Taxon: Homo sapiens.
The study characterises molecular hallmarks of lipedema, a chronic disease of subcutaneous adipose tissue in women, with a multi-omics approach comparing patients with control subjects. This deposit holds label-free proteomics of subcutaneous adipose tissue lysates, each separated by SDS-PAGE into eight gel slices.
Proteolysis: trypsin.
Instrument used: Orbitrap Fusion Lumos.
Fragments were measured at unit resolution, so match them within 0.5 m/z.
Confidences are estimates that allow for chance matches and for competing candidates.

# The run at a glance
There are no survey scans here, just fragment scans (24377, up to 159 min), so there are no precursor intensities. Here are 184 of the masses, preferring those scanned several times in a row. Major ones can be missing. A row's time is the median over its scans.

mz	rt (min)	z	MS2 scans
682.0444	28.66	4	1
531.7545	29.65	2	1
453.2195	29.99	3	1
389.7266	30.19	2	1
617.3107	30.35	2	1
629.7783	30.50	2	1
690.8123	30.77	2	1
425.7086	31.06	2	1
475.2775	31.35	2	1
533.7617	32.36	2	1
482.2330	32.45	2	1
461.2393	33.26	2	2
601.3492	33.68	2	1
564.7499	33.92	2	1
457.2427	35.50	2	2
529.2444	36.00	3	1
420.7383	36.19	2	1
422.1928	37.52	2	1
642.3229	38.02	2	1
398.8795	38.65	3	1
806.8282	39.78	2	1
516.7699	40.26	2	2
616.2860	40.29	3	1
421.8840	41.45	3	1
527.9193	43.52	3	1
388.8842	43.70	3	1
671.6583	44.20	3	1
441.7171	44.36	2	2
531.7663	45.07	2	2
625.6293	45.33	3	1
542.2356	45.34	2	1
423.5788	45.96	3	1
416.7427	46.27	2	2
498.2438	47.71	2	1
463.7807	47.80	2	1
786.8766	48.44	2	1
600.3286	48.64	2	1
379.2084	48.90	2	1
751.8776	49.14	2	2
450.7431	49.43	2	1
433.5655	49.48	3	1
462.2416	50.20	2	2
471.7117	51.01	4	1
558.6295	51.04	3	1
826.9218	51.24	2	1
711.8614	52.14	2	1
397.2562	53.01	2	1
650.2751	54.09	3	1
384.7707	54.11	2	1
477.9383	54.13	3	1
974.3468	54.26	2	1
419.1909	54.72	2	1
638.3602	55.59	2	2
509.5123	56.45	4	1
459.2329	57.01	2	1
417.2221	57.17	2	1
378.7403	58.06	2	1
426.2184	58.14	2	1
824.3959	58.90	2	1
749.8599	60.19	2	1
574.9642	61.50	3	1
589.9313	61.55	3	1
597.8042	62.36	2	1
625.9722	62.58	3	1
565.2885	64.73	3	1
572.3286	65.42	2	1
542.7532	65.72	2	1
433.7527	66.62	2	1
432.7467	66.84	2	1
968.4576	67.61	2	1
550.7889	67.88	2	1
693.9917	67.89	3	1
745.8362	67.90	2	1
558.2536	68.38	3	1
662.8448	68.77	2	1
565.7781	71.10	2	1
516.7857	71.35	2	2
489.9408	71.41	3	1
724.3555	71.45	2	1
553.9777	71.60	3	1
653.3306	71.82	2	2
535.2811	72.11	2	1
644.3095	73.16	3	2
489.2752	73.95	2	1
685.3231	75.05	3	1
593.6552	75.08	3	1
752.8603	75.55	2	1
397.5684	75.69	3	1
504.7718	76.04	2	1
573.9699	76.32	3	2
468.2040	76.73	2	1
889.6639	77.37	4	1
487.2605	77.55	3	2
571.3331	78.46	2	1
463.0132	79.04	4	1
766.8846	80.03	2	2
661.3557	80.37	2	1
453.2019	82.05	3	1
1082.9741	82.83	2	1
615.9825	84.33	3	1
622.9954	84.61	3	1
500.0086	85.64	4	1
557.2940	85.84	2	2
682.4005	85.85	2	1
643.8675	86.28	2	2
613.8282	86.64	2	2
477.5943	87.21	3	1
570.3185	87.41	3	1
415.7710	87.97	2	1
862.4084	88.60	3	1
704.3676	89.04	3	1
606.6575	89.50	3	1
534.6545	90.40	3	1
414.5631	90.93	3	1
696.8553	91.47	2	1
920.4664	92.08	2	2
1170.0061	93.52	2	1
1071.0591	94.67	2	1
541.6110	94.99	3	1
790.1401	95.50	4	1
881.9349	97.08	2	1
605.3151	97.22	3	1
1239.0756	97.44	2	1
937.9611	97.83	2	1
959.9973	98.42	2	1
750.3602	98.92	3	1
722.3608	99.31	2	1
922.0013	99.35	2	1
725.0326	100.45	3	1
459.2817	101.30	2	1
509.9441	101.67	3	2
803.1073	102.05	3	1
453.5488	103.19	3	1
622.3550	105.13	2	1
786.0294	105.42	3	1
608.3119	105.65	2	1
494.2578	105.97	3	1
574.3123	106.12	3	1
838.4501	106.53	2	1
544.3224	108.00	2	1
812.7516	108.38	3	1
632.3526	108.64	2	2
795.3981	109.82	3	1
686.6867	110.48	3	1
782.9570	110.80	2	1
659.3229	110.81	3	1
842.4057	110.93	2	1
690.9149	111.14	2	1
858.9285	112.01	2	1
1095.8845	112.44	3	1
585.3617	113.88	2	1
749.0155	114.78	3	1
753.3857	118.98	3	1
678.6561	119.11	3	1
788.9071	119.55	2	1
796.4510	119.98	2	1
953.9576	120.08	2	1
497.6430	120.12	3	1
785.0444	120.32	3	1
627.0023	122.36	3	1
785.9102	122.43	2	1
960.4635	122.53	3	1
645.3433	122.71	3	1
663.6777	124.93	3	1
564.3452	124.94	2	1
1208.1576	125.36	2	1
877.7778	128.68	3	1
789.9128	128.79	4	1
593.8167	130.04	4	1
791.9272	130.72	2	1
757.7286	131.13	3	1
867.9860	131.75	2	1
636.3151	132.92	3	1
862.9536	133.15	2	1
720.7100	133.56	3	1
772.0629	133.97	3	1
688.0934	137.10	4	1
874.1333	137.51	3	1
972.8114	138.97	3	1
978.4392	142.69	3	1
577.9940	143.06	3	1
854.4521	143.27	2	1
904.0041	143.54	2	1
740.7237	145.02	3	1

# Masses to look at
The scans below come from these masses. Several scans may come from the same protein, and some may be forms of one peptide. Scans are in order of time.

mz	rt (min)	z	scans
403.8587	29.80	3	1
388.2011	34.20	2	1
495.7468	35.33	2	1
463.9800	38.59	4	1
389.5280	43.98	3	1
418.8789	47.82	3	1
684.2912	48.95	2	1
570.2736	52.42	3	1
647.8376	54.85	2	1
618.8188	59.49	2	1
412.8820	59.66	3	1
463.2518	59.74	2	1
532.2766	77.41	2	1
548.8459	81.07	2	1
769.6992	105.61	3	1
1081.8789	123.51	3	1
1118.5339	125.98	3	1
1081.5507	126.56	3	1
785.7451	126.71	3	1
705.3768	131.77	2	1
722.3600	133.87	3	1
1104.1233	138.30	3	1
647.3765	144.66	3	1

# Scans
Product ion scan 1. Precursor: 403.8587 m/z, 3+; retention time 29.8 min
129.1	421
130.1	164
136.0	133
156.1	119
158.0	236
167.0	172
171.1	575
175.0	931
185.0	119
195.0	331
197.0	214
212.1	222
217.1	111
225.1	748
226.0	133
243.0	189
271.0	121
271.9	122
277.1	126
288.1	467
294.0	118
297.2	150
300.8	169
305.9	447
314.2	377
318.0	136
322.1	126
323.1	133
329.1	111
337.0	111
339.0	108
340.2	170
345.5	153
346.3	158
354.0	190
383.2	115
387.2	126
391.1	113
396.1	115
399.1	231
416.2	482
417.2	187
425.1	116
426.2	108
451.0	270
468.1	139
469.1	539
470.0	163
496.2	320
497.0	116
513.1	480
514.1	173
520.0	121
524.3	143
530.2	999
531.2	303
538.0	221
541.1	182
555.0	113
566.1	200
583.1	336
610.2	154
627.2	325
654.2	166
Proposed peptides:
- HSEDNPNQIR (prob. 0.99)
Protein: Dystrophin (DMD, P11532)
Annotation:
* 175.0 = y1
* 288.1 = y2
* 416.2 = y3
* 530.2 = y4
* 627.2 = y5
* 314.2 = y5^2
* 225.1 = b2
* 354.0 = b3
* 469.1 = b4
* 583.1 = b5
* 158.0 = y1-NH3
* 271.0 = y2-NH3
* 399.1 = y3-NH3
* 451.0 = b4-H2O
* 197.0 = a2
* 417.2 = y3 13C
* 470.0 = b4 13C
* 531.2 = y4 13C

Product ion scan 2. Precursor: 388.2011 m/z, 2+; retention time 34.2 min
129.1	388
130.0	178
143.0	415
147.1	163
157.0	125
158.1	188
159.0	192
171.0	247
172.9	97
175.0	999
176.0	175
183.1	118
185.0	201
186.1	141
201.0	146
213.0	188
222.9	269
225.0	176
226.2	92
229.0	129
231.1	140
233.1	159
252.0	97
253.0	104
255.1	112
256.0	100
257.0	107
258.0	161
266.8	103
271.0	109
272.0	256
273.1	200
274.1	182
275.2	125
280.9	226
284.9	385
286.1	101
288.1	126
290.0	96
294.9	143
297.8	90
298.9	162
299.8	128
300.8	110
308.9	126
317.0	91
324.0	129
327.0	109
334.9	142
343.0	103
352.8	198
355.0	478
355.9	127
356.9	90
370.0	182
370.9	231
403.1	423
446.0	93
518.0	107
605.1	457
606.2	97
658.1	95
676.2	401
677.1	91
Proposed peptides:
- VASDLDR (prob. 0.99)
Protein: Periplakin (PPL, O60437)
Annotation:
* 175.0 = y1
* 290.0 = y2
* 403.1 = y3
* 605.1 = y5
* 676.2 = y6
* 171.0 = b2
* 258.0 = b3
* 157.0 = y1-H2O
* 272.0 = y2-H2O
* 355.0 = b4-H2O
* 143.0 = a2
* 355.9 = b4-H2O 13C
* 606.2 = y5 13C
* 677.1 = y6 13C

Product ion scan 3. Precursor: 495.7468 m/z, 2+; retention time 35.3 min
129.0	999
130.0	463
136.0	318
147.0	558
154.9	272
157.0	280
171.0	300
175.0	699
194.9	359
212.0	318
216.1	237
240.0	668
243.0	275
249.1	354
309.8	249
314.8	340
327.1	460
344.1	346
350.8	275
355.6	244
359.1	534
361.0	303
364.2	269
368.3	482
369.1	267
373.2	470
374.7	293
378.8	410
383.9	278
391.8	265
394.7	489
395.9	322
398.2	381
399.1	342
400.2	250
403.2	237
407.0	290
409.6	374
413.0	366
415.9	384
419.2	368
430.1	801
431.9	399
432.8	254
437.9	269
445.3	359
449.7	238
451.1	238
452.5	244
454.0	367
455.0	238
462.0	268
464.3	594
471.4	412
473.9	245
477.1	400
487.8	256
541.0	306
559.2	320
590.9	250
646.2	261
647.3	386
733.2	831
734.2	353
Proposed peptides:
- EQSSEAALR (prob. 0.99)
Protein: Trafficking protein particle complex subunit 10 (TRAPPC10, P48553)
Annotation:
* 175.0 = y1
* 359.1 = y3
* 430.1 = y4
* 559.2 = y5
* 646.2 = y6
* 733.2 = y7
* 157.0 = y1-H2O
* 240.0 = b2-H2O
* 734.2 = y7 13C

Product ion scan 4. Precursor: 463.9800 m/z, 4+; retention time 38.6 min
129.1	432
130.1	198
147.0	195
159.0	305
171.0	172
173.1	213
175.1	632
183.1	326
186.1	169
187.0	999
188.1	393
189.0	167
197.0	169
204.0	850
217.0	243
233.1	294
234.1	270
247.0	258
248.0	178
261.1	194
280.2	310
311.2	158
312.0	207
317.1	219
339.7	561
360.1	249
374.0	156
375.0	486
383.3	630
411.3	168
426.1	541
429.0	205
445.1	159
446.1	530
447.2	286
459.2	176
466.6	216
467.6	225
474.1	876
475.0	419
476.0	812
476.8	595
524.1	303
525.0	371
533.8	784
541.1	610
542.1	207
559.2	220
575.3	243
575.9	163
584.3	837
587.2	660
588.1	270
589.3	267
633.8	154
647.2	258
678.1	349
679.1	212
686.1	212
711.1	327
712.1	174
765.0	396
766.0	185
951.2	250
Proposed peptides:
- KVM(+15.99)VIVTDGESHDNHR (prob. 0.99)
Protein: Integrin alpha-1 (ITGA1, P56199)
Annotation:
* 175.1 = y1
* 312.0 = y2
* 426.1 = y3
* 541.1 = y4
* 678.1 = y5
* 339.7 = y5^2
* 765.0 = y6
* 951.2 = y8
* 476.0 = y8^2
* 533.8 = y9^2
* 584.3 = y10^2
* 633.8 = y11^2
* 375.0 = b3
* 474.1 = b4
* 587.2 = b5
* 686.1 = b6
* 559.2 = a5
* 542.1 = y4 13C
* 766.0 = y6 13C

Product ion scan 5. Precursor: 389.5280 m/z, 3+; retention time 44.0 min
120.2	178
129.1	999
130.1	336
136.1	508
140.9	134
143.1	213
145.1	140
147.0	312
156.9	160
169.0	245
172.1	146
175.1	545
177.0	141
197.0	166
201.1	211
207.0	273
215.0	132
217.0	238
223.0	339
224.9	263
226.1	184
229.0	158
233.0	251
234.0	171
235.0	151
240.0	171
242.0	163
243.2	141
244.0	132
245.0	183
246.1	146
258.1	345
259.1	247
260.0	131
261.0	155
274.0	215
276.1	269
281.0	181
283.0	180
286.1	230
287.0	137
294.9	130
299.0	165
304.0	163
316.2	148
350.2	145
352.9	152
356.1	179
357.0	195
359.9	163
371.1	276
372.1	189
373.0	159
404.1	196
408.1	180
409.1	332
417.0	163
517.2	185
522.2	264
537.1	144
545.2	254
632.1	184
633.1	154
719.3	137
Proposed peptides:
- EGNFSDLKEK (prob. 0.99)
Protein: Dystrophin (DMD, P11532)
Annotation:
* 147.0 = y1
* 276.1 = y2
* 404.1 = y3
* 719.3 = y6
* 129.1 = y1-H2O
* 169.0 = b2-H2O
* 283.0 = b3-H2O
* 517.2 = y4 or b5-H2O

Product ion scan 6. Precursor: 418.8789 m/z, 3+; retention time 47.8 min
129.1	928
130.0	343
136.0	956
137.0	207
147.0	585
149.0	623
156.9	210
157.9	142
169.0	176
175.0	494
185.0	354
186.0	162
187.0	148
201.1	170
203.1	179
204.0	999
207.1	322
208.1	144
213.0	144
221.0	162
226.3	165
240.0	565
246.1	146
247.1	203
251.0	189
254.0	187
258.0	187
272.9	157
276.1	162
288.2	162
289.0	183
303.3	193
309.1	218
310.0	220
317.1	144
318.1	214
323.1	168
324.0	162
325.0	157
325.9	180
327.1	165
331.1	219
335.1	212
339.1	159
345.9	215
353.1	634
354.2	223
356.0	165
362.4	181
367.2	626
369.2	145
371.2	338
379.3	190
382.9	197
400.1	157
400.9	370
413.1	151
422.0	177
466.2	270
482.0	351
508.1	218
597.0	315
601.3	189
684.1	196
Proposed peptides:
- EKILSSDDYGK (prob. 0.99)
Protein: Spectrin beta chain, non-erythrocytic 1 (SPTBN1, Q01082)
Annotation:
* 147.0 = y1
* 204.0 = y2
* 367.2 = y3
* 482.0 = y4
* 597.0 = y5
* 684.1 = y6
* 258.0 = b2
* 371.2 = b3
* 129.1 = y1-H2O
* 240.0 = b2-H2O
* 466.2 = b4-H2O
* 136.0 = imm Y

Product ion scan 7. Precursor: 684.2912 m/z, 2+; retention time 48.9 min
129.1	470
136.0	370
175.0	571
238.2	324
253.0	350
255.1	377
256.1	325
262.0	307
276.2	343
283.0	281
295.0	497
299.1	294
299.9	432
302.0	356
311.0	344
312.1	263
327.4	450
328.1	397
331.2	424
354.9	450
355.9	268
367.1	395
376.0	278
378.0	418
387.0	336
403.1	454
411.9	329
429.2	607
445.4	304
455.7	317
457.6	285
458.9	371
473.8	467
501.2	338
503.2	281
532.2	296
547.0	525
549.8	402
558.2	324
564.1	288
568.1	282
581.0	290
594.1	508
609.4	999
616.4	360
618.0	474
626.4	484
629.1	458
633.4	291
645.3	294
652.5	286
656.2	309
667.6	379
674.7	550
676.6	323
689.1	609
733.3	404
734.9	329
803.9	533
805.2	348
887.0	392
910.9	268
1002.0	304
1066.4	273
Proposed peptides:
- SDVDM(+15.99)DAAAEATR (prob. 0.90)
Protein: Rho guanine nucleotide exchange factor 11 (ARHGEF11, O15085)
Annotation:
* 276.2 = y2
* 547.0 = y5
* 618.0 = y6
* 689.1 = y7
* 1066.4 = y10
* 302.0 = b3
* 564.1 = b5
* 175.0 = y1 or a2

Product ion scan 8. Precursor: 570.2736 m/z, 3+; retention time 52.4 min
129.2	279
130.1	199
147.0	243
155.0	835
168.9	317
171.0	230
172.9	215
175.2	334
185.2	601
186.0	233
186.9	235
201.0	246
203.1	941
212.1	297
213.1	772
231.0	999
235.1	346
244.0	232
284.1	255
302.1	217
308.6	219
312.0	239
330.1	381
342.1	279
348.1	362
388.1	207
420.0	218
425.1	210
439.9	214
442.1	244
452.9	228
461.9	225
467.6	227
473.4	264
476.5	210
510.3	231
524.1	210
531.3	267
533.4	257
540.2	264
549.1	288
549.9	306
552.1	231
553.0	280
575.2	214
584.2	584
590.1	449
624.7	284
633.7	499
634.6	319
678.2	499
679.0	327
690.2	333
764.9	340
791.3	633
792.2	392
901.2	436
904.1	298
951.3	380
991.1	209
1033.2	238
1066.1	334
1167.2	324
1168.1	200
Compared with scan 4, this peptide measures about 144.09 Da lighter. The peaks in common include scan 4's y1, y2, y5, y8, y8^2, y9^2, y10^2 and y11^2. Shifted by that mass: scan 4's b3 to 231.0 (b2 here), b4 to 330.1 (b3 here).
Proposed peptides:
- VMVIVTDGESHDNHR (prob. 0.99)
Protein: Integrin alpha-1 (ITGA1, P56199)
Annotation:
* 175.2 = y1
* 312.0 = y2
* 678.2 = y5
* 951.3 = y8
* 476.5 = y8^2
* 1066.1 = y9
* 533.4 = y9^2
* 1167.2 = y10
* 584.2 = y10^2
* 633.7 = y11^2
* 690.2 = y12^2
* 231.0 = b2
* 330.1 = b3
* 624.7 = y11-H2O^2
* 425.1 = b4-H2O
* 203.1 = a2
* 302.1 = a3
* 524.1 = y4-NH3 or b5-H2O
* 1168.1 = y10 13C

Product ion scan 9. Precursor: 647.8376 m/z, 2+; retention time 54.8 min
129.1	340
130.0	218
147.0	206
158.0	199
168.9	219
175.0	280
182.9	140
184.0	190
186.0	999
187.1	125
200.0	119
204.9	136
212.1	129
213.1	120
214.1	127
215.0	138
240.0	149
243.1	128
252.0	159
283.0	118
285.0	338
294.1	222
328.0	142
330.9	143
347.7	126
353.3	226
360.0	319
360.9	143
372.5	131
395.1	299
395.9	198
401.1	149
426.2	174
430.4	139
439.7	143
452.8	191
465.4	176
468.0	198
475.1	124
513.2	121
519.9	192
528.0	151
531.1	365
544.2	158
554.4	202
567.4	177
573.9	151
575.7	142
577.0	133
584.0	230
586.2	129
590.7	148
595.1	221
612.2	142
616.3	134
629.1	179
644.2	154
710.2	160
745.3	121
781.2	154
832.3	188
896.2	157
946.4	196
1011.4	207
Proposed peptides:
- ANVNSTITVTM(+15.99)K (prob. 0.99)
Protein: Dedicator of cytokinesis protein 11 (DOCK11, Q5JSL3)
Annotation:
* 147.0 = y1
* 294.1 = y2
* 395.1 = y3
* 186.0 = b2
* 285.0 = b3
* 129.1 = y1-H2O
* 168.9 = b2-NH3
* 158.0 = a2

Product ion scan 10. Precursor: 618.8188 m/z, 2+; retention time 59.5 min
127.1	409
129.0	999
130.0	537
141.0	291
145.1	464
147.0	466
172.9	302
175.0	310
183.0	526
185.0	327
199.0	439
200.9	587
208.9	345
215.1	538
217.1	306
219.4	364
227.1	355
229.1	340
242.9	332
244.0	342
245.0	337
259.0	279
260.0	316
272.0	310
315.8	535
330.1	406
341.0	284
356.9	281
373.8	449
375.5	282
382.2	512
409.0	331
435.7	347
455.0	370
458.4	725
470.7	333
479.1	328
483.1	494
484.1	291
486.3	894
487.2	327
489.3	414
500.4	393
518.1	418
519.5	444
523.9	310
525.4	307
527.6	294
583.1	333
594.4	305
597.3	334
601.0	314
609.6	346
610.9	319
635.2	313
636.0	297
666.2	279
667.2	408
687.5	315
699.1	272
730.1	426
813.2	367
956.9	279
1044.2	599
Proposed peptides:
- KSGSFPM(+15.99)PELK (prob. 0.98)
Protein: Integrin alpha-1 (ITGA1, P56199)
Annotation:
* 147.0 = y1
* 260.0 = y2
* 486.3 = y4
* 730.1 = y6
* 129.0 = y1-H2O
* 356.9 = y6-H2O^2
* 609.6 = parent-H2O^2
* 487.2 = y4 13C

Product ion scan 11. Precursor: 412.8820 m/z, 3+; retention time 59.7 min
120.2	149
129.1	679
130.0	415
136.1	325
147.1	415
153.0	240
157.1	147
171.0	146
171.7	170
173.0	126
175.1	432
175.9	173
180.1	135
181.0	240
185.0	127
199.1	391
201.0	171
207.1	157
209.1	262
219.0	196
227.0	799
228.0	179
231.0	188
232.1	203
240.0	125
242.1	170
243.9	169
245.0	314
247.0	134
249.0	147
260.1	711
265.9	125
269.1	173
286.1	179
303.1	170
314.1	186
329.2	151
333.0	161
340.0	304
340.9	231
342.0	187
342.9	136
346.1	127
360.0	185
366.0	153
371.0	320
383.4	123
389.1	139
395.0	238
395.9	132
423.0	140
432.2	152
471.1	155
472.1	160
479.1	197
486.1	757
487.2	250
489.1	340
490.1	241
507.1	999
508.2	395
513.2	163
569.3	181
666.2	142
The same neutral mass as scan 10, at another charge and at about the same time. Shared peaks include scan 10's y1, y2 and y4.
Proposed peptides:
- KSGSFPM(+15.99)PELK (prob. 0.99)
Protein: Integrin alpha-1 (ITGA1, P56199)
Annotation:
* 147.1 = y1
* 260.1 = y2
* 389.1 = y3
* 486.1 = y4
* 366.0 = y6^2
* 360.0 = b4
* 507.1 = b5
* 489.1 = b9^2
* 129.1 = y1-H2O
* 242.1 = y2-H2O
* 245.0 = a3 or b5-H2O^2
* 487.2 = y4 13C
* 508.2 = b5 13C

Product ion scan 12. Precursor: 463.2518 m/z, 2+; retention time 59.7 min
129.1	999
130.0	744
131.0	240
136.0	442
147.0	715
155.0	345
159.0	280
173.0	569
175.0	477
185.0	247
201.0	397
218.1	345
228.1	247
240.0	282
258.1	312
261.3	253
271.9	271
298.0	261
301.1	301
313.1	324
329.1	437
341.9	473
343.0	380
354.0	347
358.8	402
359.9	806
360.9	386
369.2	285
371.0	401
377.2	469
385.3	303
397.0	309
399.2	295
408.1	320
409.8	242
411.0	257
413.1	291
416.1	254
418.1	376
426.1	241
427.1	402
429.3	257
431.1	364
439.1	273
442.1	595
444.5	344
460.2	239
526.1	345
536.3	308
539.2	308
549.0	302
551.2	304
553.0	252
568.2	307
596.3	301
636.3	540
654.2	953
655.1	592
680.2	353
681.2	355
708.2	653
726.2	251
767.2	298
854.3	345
Proposed peptides:
- ASGPRGGAPR (prob. 0.90)
Protein: Cancer/testis antigen 2 (CTAG2, O75638)
Annotation:
* 175.0 = y1
* 271.9 = y2
* 767.2 = y8
* 854.3 = y9
* 159.0 = b2
* 313.1 = b4
* 526.1 = b6
* 654.2 = b8

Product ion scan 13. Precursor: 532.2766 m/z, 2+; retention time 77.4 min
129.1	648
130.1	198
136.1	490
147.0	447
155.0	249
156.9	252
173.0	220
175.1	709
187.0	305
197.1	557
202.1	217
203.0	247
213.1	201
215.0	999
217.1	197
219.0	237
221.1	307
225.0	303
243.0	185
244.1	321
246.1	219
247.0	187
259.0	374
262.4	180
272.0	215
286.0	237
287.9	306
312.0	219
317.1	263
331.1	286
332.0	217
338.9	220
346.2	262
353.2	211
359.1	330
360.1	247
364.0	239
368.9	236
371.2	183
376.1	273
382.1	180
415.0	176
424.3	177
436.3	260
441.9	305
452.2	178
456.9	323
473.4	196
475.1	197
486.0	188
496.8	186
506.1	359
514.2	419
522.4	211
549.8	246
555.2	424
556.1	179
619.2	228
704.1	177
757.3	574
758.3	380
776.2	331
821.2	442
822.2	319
Proposed peptides:
- EISDLM(+15.99)LAR (prob. 0.99)
Protein: Rho guanine nucleotide exchange factor 11 (ARHGEF11, O15085)
Annotation:
* 175.1 = y1
* 246.1 = y2
* 359.1 = y3
* 506.1 = y4
* 619.2 = y5
* 821.2 = y7
* 243.0 = b2
* 156.9 = y1-H2O
* 225.0 = b2-H2O
* 312.0 = b3-H2O
* 215.0 = a2

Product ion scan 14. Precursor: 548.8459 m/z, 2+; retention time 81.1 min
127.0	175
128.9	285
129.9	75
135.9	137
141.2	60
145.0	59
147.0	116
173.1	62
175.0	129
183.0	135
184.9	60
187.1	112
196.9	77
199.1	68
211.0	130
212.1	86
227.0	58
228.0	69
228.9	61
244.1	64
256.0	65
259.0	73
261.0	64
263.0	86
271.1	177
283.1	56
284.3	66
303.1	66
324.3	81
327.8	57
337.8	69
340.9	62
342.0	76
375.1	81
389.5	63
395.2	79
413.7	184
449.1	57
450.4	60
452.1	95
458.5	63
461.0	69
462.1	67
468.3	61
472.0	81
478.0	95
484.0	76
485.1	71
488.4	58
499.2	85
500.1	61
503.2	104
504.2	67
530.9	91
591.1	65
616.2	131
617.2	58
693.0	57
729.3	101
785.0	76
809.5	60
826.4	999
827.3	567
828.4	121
Proposed peptides:
- (+42.01)-DLIRGVLLR (prob. 0.40)
- KPKIIQQNK (prob. 0.25)
- none of these (prob. 0.35)
Another sequence also explains some of the peaks.
Protein: Pikachurin (EGFLAM, Q63HQ2), if the peptide is right
Annotation (top candidate):
* 175.0 = y1
* 826.4 = y7
* 413.7 = y7^2
* 271.1 = b2
* 827.3 = y7 13C

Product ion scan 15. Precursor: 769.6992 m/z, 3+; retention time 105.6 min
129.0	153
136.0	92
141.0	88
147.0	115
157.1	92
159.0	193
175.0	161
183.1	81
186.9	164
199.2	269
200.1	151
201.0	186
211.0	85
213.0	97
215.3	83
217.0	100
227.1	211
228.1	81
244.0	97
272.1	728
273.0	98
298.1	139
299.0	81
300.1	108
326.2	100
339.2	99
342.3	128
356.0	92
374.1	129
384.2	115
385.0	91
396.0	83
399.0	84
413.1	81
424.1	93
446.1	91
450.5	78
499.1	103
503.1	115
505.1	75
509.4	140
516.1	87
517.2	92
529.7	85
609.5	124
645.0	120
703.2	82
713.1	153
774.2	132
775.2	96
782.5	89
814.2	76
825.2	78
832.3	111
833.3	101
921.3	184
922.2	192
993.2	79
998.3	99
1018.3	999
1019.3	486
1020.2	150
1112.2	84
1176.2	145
Proposed peptides:
- ADGTGPTKGDM(+15.99)EIPFEEVLER (prob. 0.99)
Protein: Wolframin (WFS1, O76024)
Annotation:
* 175.0 = y1
* 516.1 = y4
* 774.2 = y6
* 921.3 = y7
* 1018.3 = y8
* 186.9 = b2
* 244.0 = b3
* 499.1 = b6
* 450.5 = b10^2
* 1176.2 = b12
* 399.0 = y3-H2O
* 993.2 = b19-H2O^2
* 159.0 = a2
* 645.0 = y5 or b13^2
* 1019.3 = y8 13C

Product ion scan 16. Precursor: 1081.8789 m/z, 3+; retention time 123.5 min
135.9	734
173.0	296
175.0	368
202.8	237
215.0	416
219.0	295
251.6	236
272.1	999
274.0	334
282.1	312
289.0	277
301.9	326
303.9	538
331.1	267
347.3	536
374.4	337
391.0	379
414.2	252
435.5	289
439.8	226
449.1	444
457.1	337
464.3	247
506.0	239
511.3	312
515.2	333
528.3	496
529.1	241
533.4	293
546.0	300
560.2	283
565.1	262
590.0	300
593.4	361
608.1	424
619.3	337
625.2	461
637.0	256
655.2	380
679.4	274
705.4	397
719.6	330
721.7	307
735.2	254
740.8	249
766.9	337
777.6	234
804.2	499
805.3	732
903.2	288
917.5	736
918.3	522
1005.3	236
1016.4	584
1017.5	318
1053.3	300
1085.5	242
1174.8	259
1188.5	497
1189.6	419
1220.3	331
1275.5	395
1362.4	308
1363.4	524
Proposed peptides:
- KN(+0.98)EPLASYLGYTVNSATASSGDVLYIAGQPR (prob. 0.80)
- KNEPLASYLGYTVN(+0.98)SATASSGDVLYIAGQPR (prob. 0.05)
- none of these (prob. 0.15)
Same sequence; the site is what is uncertain.
Protein: Integrin alpha-1 (ITGA1, P56199)
Annotation (top candidate):
* 175.0 = y1
* 272.1 = y2
* 457.1 = y4
* 528.3 = y5
* 804.2 = y7
* 917.5 = y8
* 1016.4 = y9
* 1188.5 = y11
* 1275.5 = y12
* 1362.4 = y13
* 1085.5 = y21^2
* 619.3 = b11^2
* 565.1 = b5-H2O
* 135.9 = imm Y
* 1189.6 = y11 13C

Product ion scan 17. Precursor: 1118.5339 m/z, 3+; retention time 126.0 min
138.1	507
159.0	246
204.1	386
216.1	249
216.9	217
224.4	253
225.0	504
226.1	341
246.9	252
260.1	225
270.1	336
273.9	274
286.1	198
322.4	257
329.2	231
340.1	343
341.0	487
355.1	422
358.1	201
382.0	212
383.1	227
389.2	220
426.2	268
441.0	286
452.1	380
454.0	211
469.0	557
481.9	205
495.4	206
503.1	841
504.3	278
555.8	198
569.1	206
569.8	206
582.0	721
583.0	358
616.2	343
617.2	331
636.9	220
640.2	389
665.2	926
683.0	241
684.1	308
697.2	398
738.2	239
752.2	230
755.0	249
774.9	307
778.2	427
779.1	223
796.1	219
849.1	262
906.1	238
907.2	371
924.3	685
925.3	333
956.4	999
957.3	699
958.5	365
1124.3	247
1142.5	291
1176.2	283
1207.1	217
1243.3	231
Proposed peptides:
- SHDEITIQPGDIVM(+15.99)VDESQTGEPGWLGGELK (prob. 0.90)
Protein: Isoform 9 of Intersectin-1 (ITSN1, Q15811-9) (or a close relative)
Annotation:
* 260.1 = y2
* 389.2 = y3
* 503.1 = y5
* 616.2 = y6
* 956.4 = y9
* 1142.5 = y11
* 225.0 = b2
* 340.1 = b3
* 469.0 = b4
* 582.0 = b5
* 924.3 = b8
* 665.2 = b6-H2O
* 441.0 = a4
* 159.0 = imm W
* 504.3 = y5 13C
* 583.0 = b5 13C
* 925.3 = b8 13C
* 957.3 = y9 13C

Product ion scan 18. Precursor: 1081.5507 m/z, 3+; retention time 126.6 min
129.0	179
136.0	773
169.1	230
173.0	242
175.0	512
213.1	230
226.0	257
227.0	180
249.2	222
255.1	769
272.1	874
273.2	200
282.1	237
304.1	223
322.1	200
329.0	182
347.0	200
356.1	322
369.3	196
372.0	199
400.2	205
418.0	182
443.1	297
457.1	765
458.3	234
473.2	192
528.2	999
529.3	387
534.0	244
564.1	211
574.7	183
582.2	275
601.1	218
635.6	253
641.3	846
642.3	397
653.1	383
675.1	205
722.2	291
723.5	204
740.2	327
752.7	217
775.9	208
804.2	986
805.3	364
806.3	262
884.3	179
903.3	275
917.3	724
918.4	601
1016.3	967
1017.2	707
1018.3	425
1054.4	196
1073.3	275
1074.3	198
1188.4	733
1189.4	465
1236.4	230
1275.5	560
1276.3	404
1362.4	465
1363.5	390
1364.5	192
Proposed peptides:
- KNEPLASYLGYTVNSATASSGDVLYIAGQPR (prob. 0.99)
Protein: Integrin alpha-1 (ITGA1, P56199)
Annotation:
* 175.0 = y1
* 272.1 = y2
* 400.2 = y3
* 457.1 = y4
* 528.2 = y5
* 641.3 = y6
* 804.2 = y7
* 917.3 = y8
* 1188.4 = y11
* 1275.5 = y12
* 1362.4 = y13
* 372.0 = b3
* 582.2 = b5
* 653.1 = b6
* 740.2 = b7
* 903.3 = b8
* 1073.3 = b10
* 1236.4 = b11
* 775.9 = b14^2
* 564.1 = b5-H2O
* 722.2 = b7-H2O
* 1016.3 = y9 or b9
* 136.0 = imm Y
* 529.3 = y5 13C
* 642.3 = y6 13C
* 805.3 = y7 13C
* 1074.3 = b10 13C
* 1189.4 = y11 13C
* 1276.3 = y12 13C
* 1363.5 = y13 13C

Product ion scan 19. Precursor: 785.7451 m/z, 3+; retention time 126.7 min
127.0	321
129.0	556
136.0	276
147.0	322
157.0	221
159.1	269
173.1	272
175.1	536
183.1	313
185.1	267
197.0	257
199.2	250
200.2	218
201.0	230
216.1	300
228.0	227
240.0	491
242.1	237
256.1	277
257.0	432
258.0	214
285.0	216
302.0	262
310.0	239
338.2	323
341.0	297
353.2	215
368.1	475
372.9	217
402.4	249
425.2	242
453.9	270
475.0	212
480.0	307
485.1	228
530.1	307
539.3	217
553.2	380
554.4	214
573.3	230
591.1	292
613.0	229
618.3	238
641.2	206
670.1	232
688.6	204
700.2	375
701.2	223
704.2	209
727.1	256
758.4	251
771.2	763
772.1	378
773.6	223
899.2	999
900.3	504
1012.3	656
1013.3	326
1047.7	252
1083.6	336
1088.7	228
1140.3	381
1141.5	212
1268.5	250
Proposed peptides:
- K(+43.01)FANSLVGVQQQLQAFNTYR (prob. 0.70)
- none of these (prob. 0.30)
Protein: Spectrin beta chain, non-erythrocytic 1 (SPTBN1, Q01082), if the peptide is right
Annotation:
* 175.1 = y1
* 338.2 = y2
* 553.2 = y4
* 700.2 = y5
* 771.2 = y6
* 899.2 = y7
* 1012.3 = y8
* 1140.3 = y9
* 1268.5 = y10
* 591.1 = b5
* 704.2 = b6
* 402.4 = b7^2
* 480.0 = b9^2
* 157.0 = y1-H2O
* 302.0 = b2-NH3
* 136.0 = imm Y
* 701.2 = y5 13C
* 772.1 = y6 13C
* 900.3 = y7 13C
* 1013.3 = y8 13C
* 1141.5 = y9 13C

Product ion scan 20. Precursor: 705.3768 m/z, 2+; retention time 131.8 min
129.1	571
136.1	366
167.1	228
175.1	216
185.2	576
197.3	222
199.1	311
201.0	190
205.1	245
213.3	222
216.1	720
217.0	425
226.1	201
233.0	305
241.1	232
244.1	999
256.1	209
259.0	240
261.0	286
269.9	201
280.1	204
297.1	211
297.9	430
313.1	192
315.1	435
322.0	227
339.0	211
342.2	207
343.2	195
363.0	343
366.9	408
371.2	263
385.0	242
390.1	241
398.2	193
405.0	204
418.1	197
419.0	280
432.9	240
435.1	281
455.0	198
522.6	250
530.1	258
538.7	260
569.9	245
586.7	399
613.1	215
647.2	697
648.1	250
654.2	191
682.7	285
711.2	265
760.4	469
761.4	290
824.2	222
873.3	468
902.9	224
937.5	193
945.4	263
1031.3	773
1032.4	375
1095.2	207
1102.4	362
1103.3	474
Proposed peptides:
- NEASALLYLLM(+15.99)R (prob. 0.99)
Protein: Dedicator of cytokinesis protein 11 (DOCK11, Q5JSL3)
Annotation:
* 175.1 = y1
* 322.0 = y2
* 435.1 = y3
* 711.2 = y5
* 824.2 = y6
* 937.5 = y7
* 244.1 = b2
* 315.1 = b3
* 226.1 = b2-H2O
* 297.1 = b3-H2O
* 385.0 = b4-NH3
* 455.0 = b5-H2O
* 216.1 = a2
* 136.1 = imm Y

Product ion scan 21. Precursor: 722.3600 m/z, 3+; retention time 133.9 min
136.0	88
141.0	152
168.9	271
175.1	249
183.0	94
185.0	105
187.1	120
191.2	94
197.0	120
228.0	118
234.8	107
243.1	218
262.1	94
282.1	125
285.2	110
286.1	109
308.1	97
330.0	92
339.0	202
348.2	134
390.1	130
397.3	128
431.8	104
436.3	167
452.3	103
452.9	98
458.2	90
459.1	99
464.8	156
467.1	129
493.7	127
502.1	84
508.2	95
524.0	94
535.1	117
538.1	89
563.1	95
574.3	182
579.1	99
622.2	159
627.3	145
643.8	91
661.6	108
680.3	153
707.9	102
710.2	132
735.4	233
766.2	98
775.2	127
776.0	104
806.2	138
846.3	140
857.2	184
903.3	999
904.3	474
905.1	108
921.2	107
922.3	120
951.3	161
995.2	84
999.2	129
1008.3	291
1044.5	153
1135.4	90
Proposed peptides:
- LEM(+15.99)PSSLM(+15.99)LEVPALADFNR (prob. 0.99)
Protein: Dystrophin (DMD, P11532)
Annotation:
* 175.1 = y1
* 436.3 = y3
* 622.2 = y5
* 735.4 = y6
* 806.2 = y7
* 903.3 = y8
* 502.1 = y9^2
* 243.1 = b2
* 390.1 = b3
* 574.3 = b5
* 921.2 = b8
* 680.3 = b12^2
* 904.3 = y8 13C

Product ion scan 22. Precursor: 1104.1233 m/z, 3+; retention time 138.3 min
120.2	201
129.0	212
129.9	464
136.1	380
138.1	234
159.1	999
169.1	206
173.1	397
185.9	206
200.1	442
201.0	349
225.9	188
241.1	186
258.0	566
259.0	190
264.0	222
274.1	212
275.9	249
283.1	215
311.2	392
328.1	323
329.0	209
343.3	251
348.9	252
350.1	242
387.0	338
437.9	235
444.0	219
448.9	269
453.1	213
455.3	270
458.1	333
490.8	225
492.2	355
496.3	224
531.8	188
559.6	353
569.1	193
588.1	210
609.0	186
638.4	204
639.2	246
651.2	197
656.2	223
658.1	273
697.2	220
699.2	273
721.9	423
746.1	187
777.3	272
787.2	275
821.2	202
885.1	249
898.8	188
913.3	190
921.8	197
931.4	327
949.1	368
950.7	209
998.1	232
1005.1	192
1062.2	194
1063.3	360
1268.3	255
Proposed peptides:
- AQQYYFDAAEAEAWMSEQELYM(+15.99)M(+15.99)SEEK (prob. 0.90)
Protein: Spectrin beta chain, non-erythrocytic 1 (SPTBN1, Q01082)
Annotation:
* 275.9 = y2
* 492.2 = y4
* 639.2 = y5
* 949.1 = y7
* 531.8 = y8^2
* 200.1 = b2
* 328.1 = b3
* 129.0 = y1-H2O
* 1062.2 = y8 or y17^2
* 120.2 = imm F
* 136.1 = imm Y
* 159.1 = imm W

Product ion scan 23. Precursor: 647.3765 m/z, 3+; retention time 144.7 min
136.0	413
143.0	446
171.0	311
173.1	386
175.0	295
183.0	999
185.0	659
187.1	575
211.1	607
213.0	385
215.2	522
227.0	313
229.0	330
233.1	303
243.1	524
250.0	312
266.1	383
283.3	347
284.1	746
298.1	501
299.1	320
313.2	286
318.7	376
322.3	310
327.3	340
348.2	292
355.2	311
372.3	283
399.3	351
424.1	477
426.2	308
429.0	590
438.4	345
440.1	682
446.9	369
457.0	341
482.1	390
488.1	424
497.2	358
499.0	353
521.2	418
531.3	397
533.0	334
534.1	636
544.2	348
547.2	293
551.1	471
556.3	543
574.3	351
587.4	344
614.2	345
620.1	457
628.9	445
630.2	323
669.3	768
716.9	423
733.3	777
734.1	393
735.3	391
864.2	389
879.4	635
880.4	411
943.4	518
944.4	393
Proposed peptides:
- GLLALEGELTPILVQM(+15.99)VK (prob. 0.90)
Protein: Inositol hexakisphosphate and diphosphoinositol-pentakisphosphate kinase 1 (PPIP5K1, Q6PFW1) (or a close relative)
Annotation:
* 521.2 = y4
* 620.1 = y5
* 733.3 = y6
* 943.4 = y8
* 171.0 = b2
* 284.1 = b3
* 355.2 = b4
* 143.0 = a2
* 734.1 = y6 13C
* 944.4 = y8 13C

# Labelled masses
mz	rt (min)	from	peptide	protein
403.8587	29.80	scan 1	HSEDNPNQIR	DMD
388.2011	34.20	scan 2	VASDLDR	PPL
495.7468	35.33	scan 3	EQSSEAALR	TRAPPC10
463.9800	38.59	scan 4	KVM(+15.99)VIVTDGESHDNHR	ITGA1
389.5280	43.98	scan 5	EGNFSDLKEK	DMD
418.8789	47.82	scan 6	EKILSSDDYGK	SPTBN1
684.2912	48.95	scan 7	SDVDM(+15.99)DAAAEATR	ARHGEF11
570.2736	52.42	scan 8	VMVIVTDGESHDNHR	ITGA1
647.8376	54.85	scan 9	ANVNSTITVTM(+15.99)K	DOCK11
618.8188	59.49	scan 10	KSGSFPM(+15.99)PELK	ITGA1
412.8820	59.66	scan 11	KSGSFPM(+15.99)PELK	ITGA1
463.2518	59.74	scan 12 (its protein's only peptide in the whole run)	ASGPRGGAPR	CTAG2 (rests on one peptide)
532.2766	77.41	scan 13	EISDLM(+15.99)LAR	ARHGEF11
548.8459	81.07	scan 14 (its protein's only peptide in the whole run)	(+42.01)-DLIRGVLLR (only a guess)	EGFLAM, if the peptide is right (rests on one peptide)
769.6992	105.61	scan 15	ADGTGPTKGDM(+15.99)EIPFEEVLER	WFS1
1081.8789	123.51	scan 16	KN(+0.98)EPLASYLGYTVNSATASSGDVLYIAGQPR (site uncertain)	ITGA1
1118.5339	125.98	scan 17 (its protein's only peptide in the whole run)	SHDEITIQPGDIVM(+15.99)VDESQTGEPGWLGGELK	ITSN1 (or a close relative) (rests on one peptide)
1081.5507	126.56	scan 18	KNEPLASYLGYTVNSATASSGDVLYIAGQPR	ITGA1
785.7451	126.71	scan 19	K(+43.01)FANSLVGVQQQLQAFNTYR (uncertain)	SPTBN1, if the peptide is right
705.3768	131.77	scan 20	NEASALLYLLM(+15.99)R	DOCK11
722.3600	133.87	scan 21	LEM(+15.99)PSSLM(+15.99)LEVPALADFNR	DMD
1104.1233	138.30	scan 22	AQQYYFDAAEAEAWMSEQELYM(+15.99)M(+15.99)SEEK	SPTBN1
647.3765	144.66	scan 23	GLLALEGELTPILVQM(+15.99)VK	PPIP5K1 (or a close relative)

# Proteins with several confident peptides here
- Scans 1, 5 and 21: 3 peptides of Dystrophin (DMD, P11532). These scans cover residues 753-762, 1315-1324 and 2459-2477 of its 3685 residues.
- Scans 4, 8, 10, 11, 16 and 18: 4 peptides of Integrin alpha-1 (ITGA1, P56199). These scans cover residues 274-289, 428-458 and 991-1001 of its 1179 residues.
- Scans 6 and 22: 2 peptides of Spectrin beta chain, non-erythrocytic 1 (SPTBN1, Q01082). These scans cover residues 658-668 and 1594-1620 of its 2364 residues. Scan 19 may belong here too.
- Scans 7 and 13: 2 peptides of Rho guanine nucleotide exchange factor 11 (ARHGEF11, O15085). These scans cover residues 635-647 and 808-816 of its 1522 residues.
- Scans 9 and 20: 2 peptides of Dedicator of cytokinesis protein 11 (DOCK11, Q5JSL3). These scans cover residues 175-186 and 1499-1510 of its 2073 residues.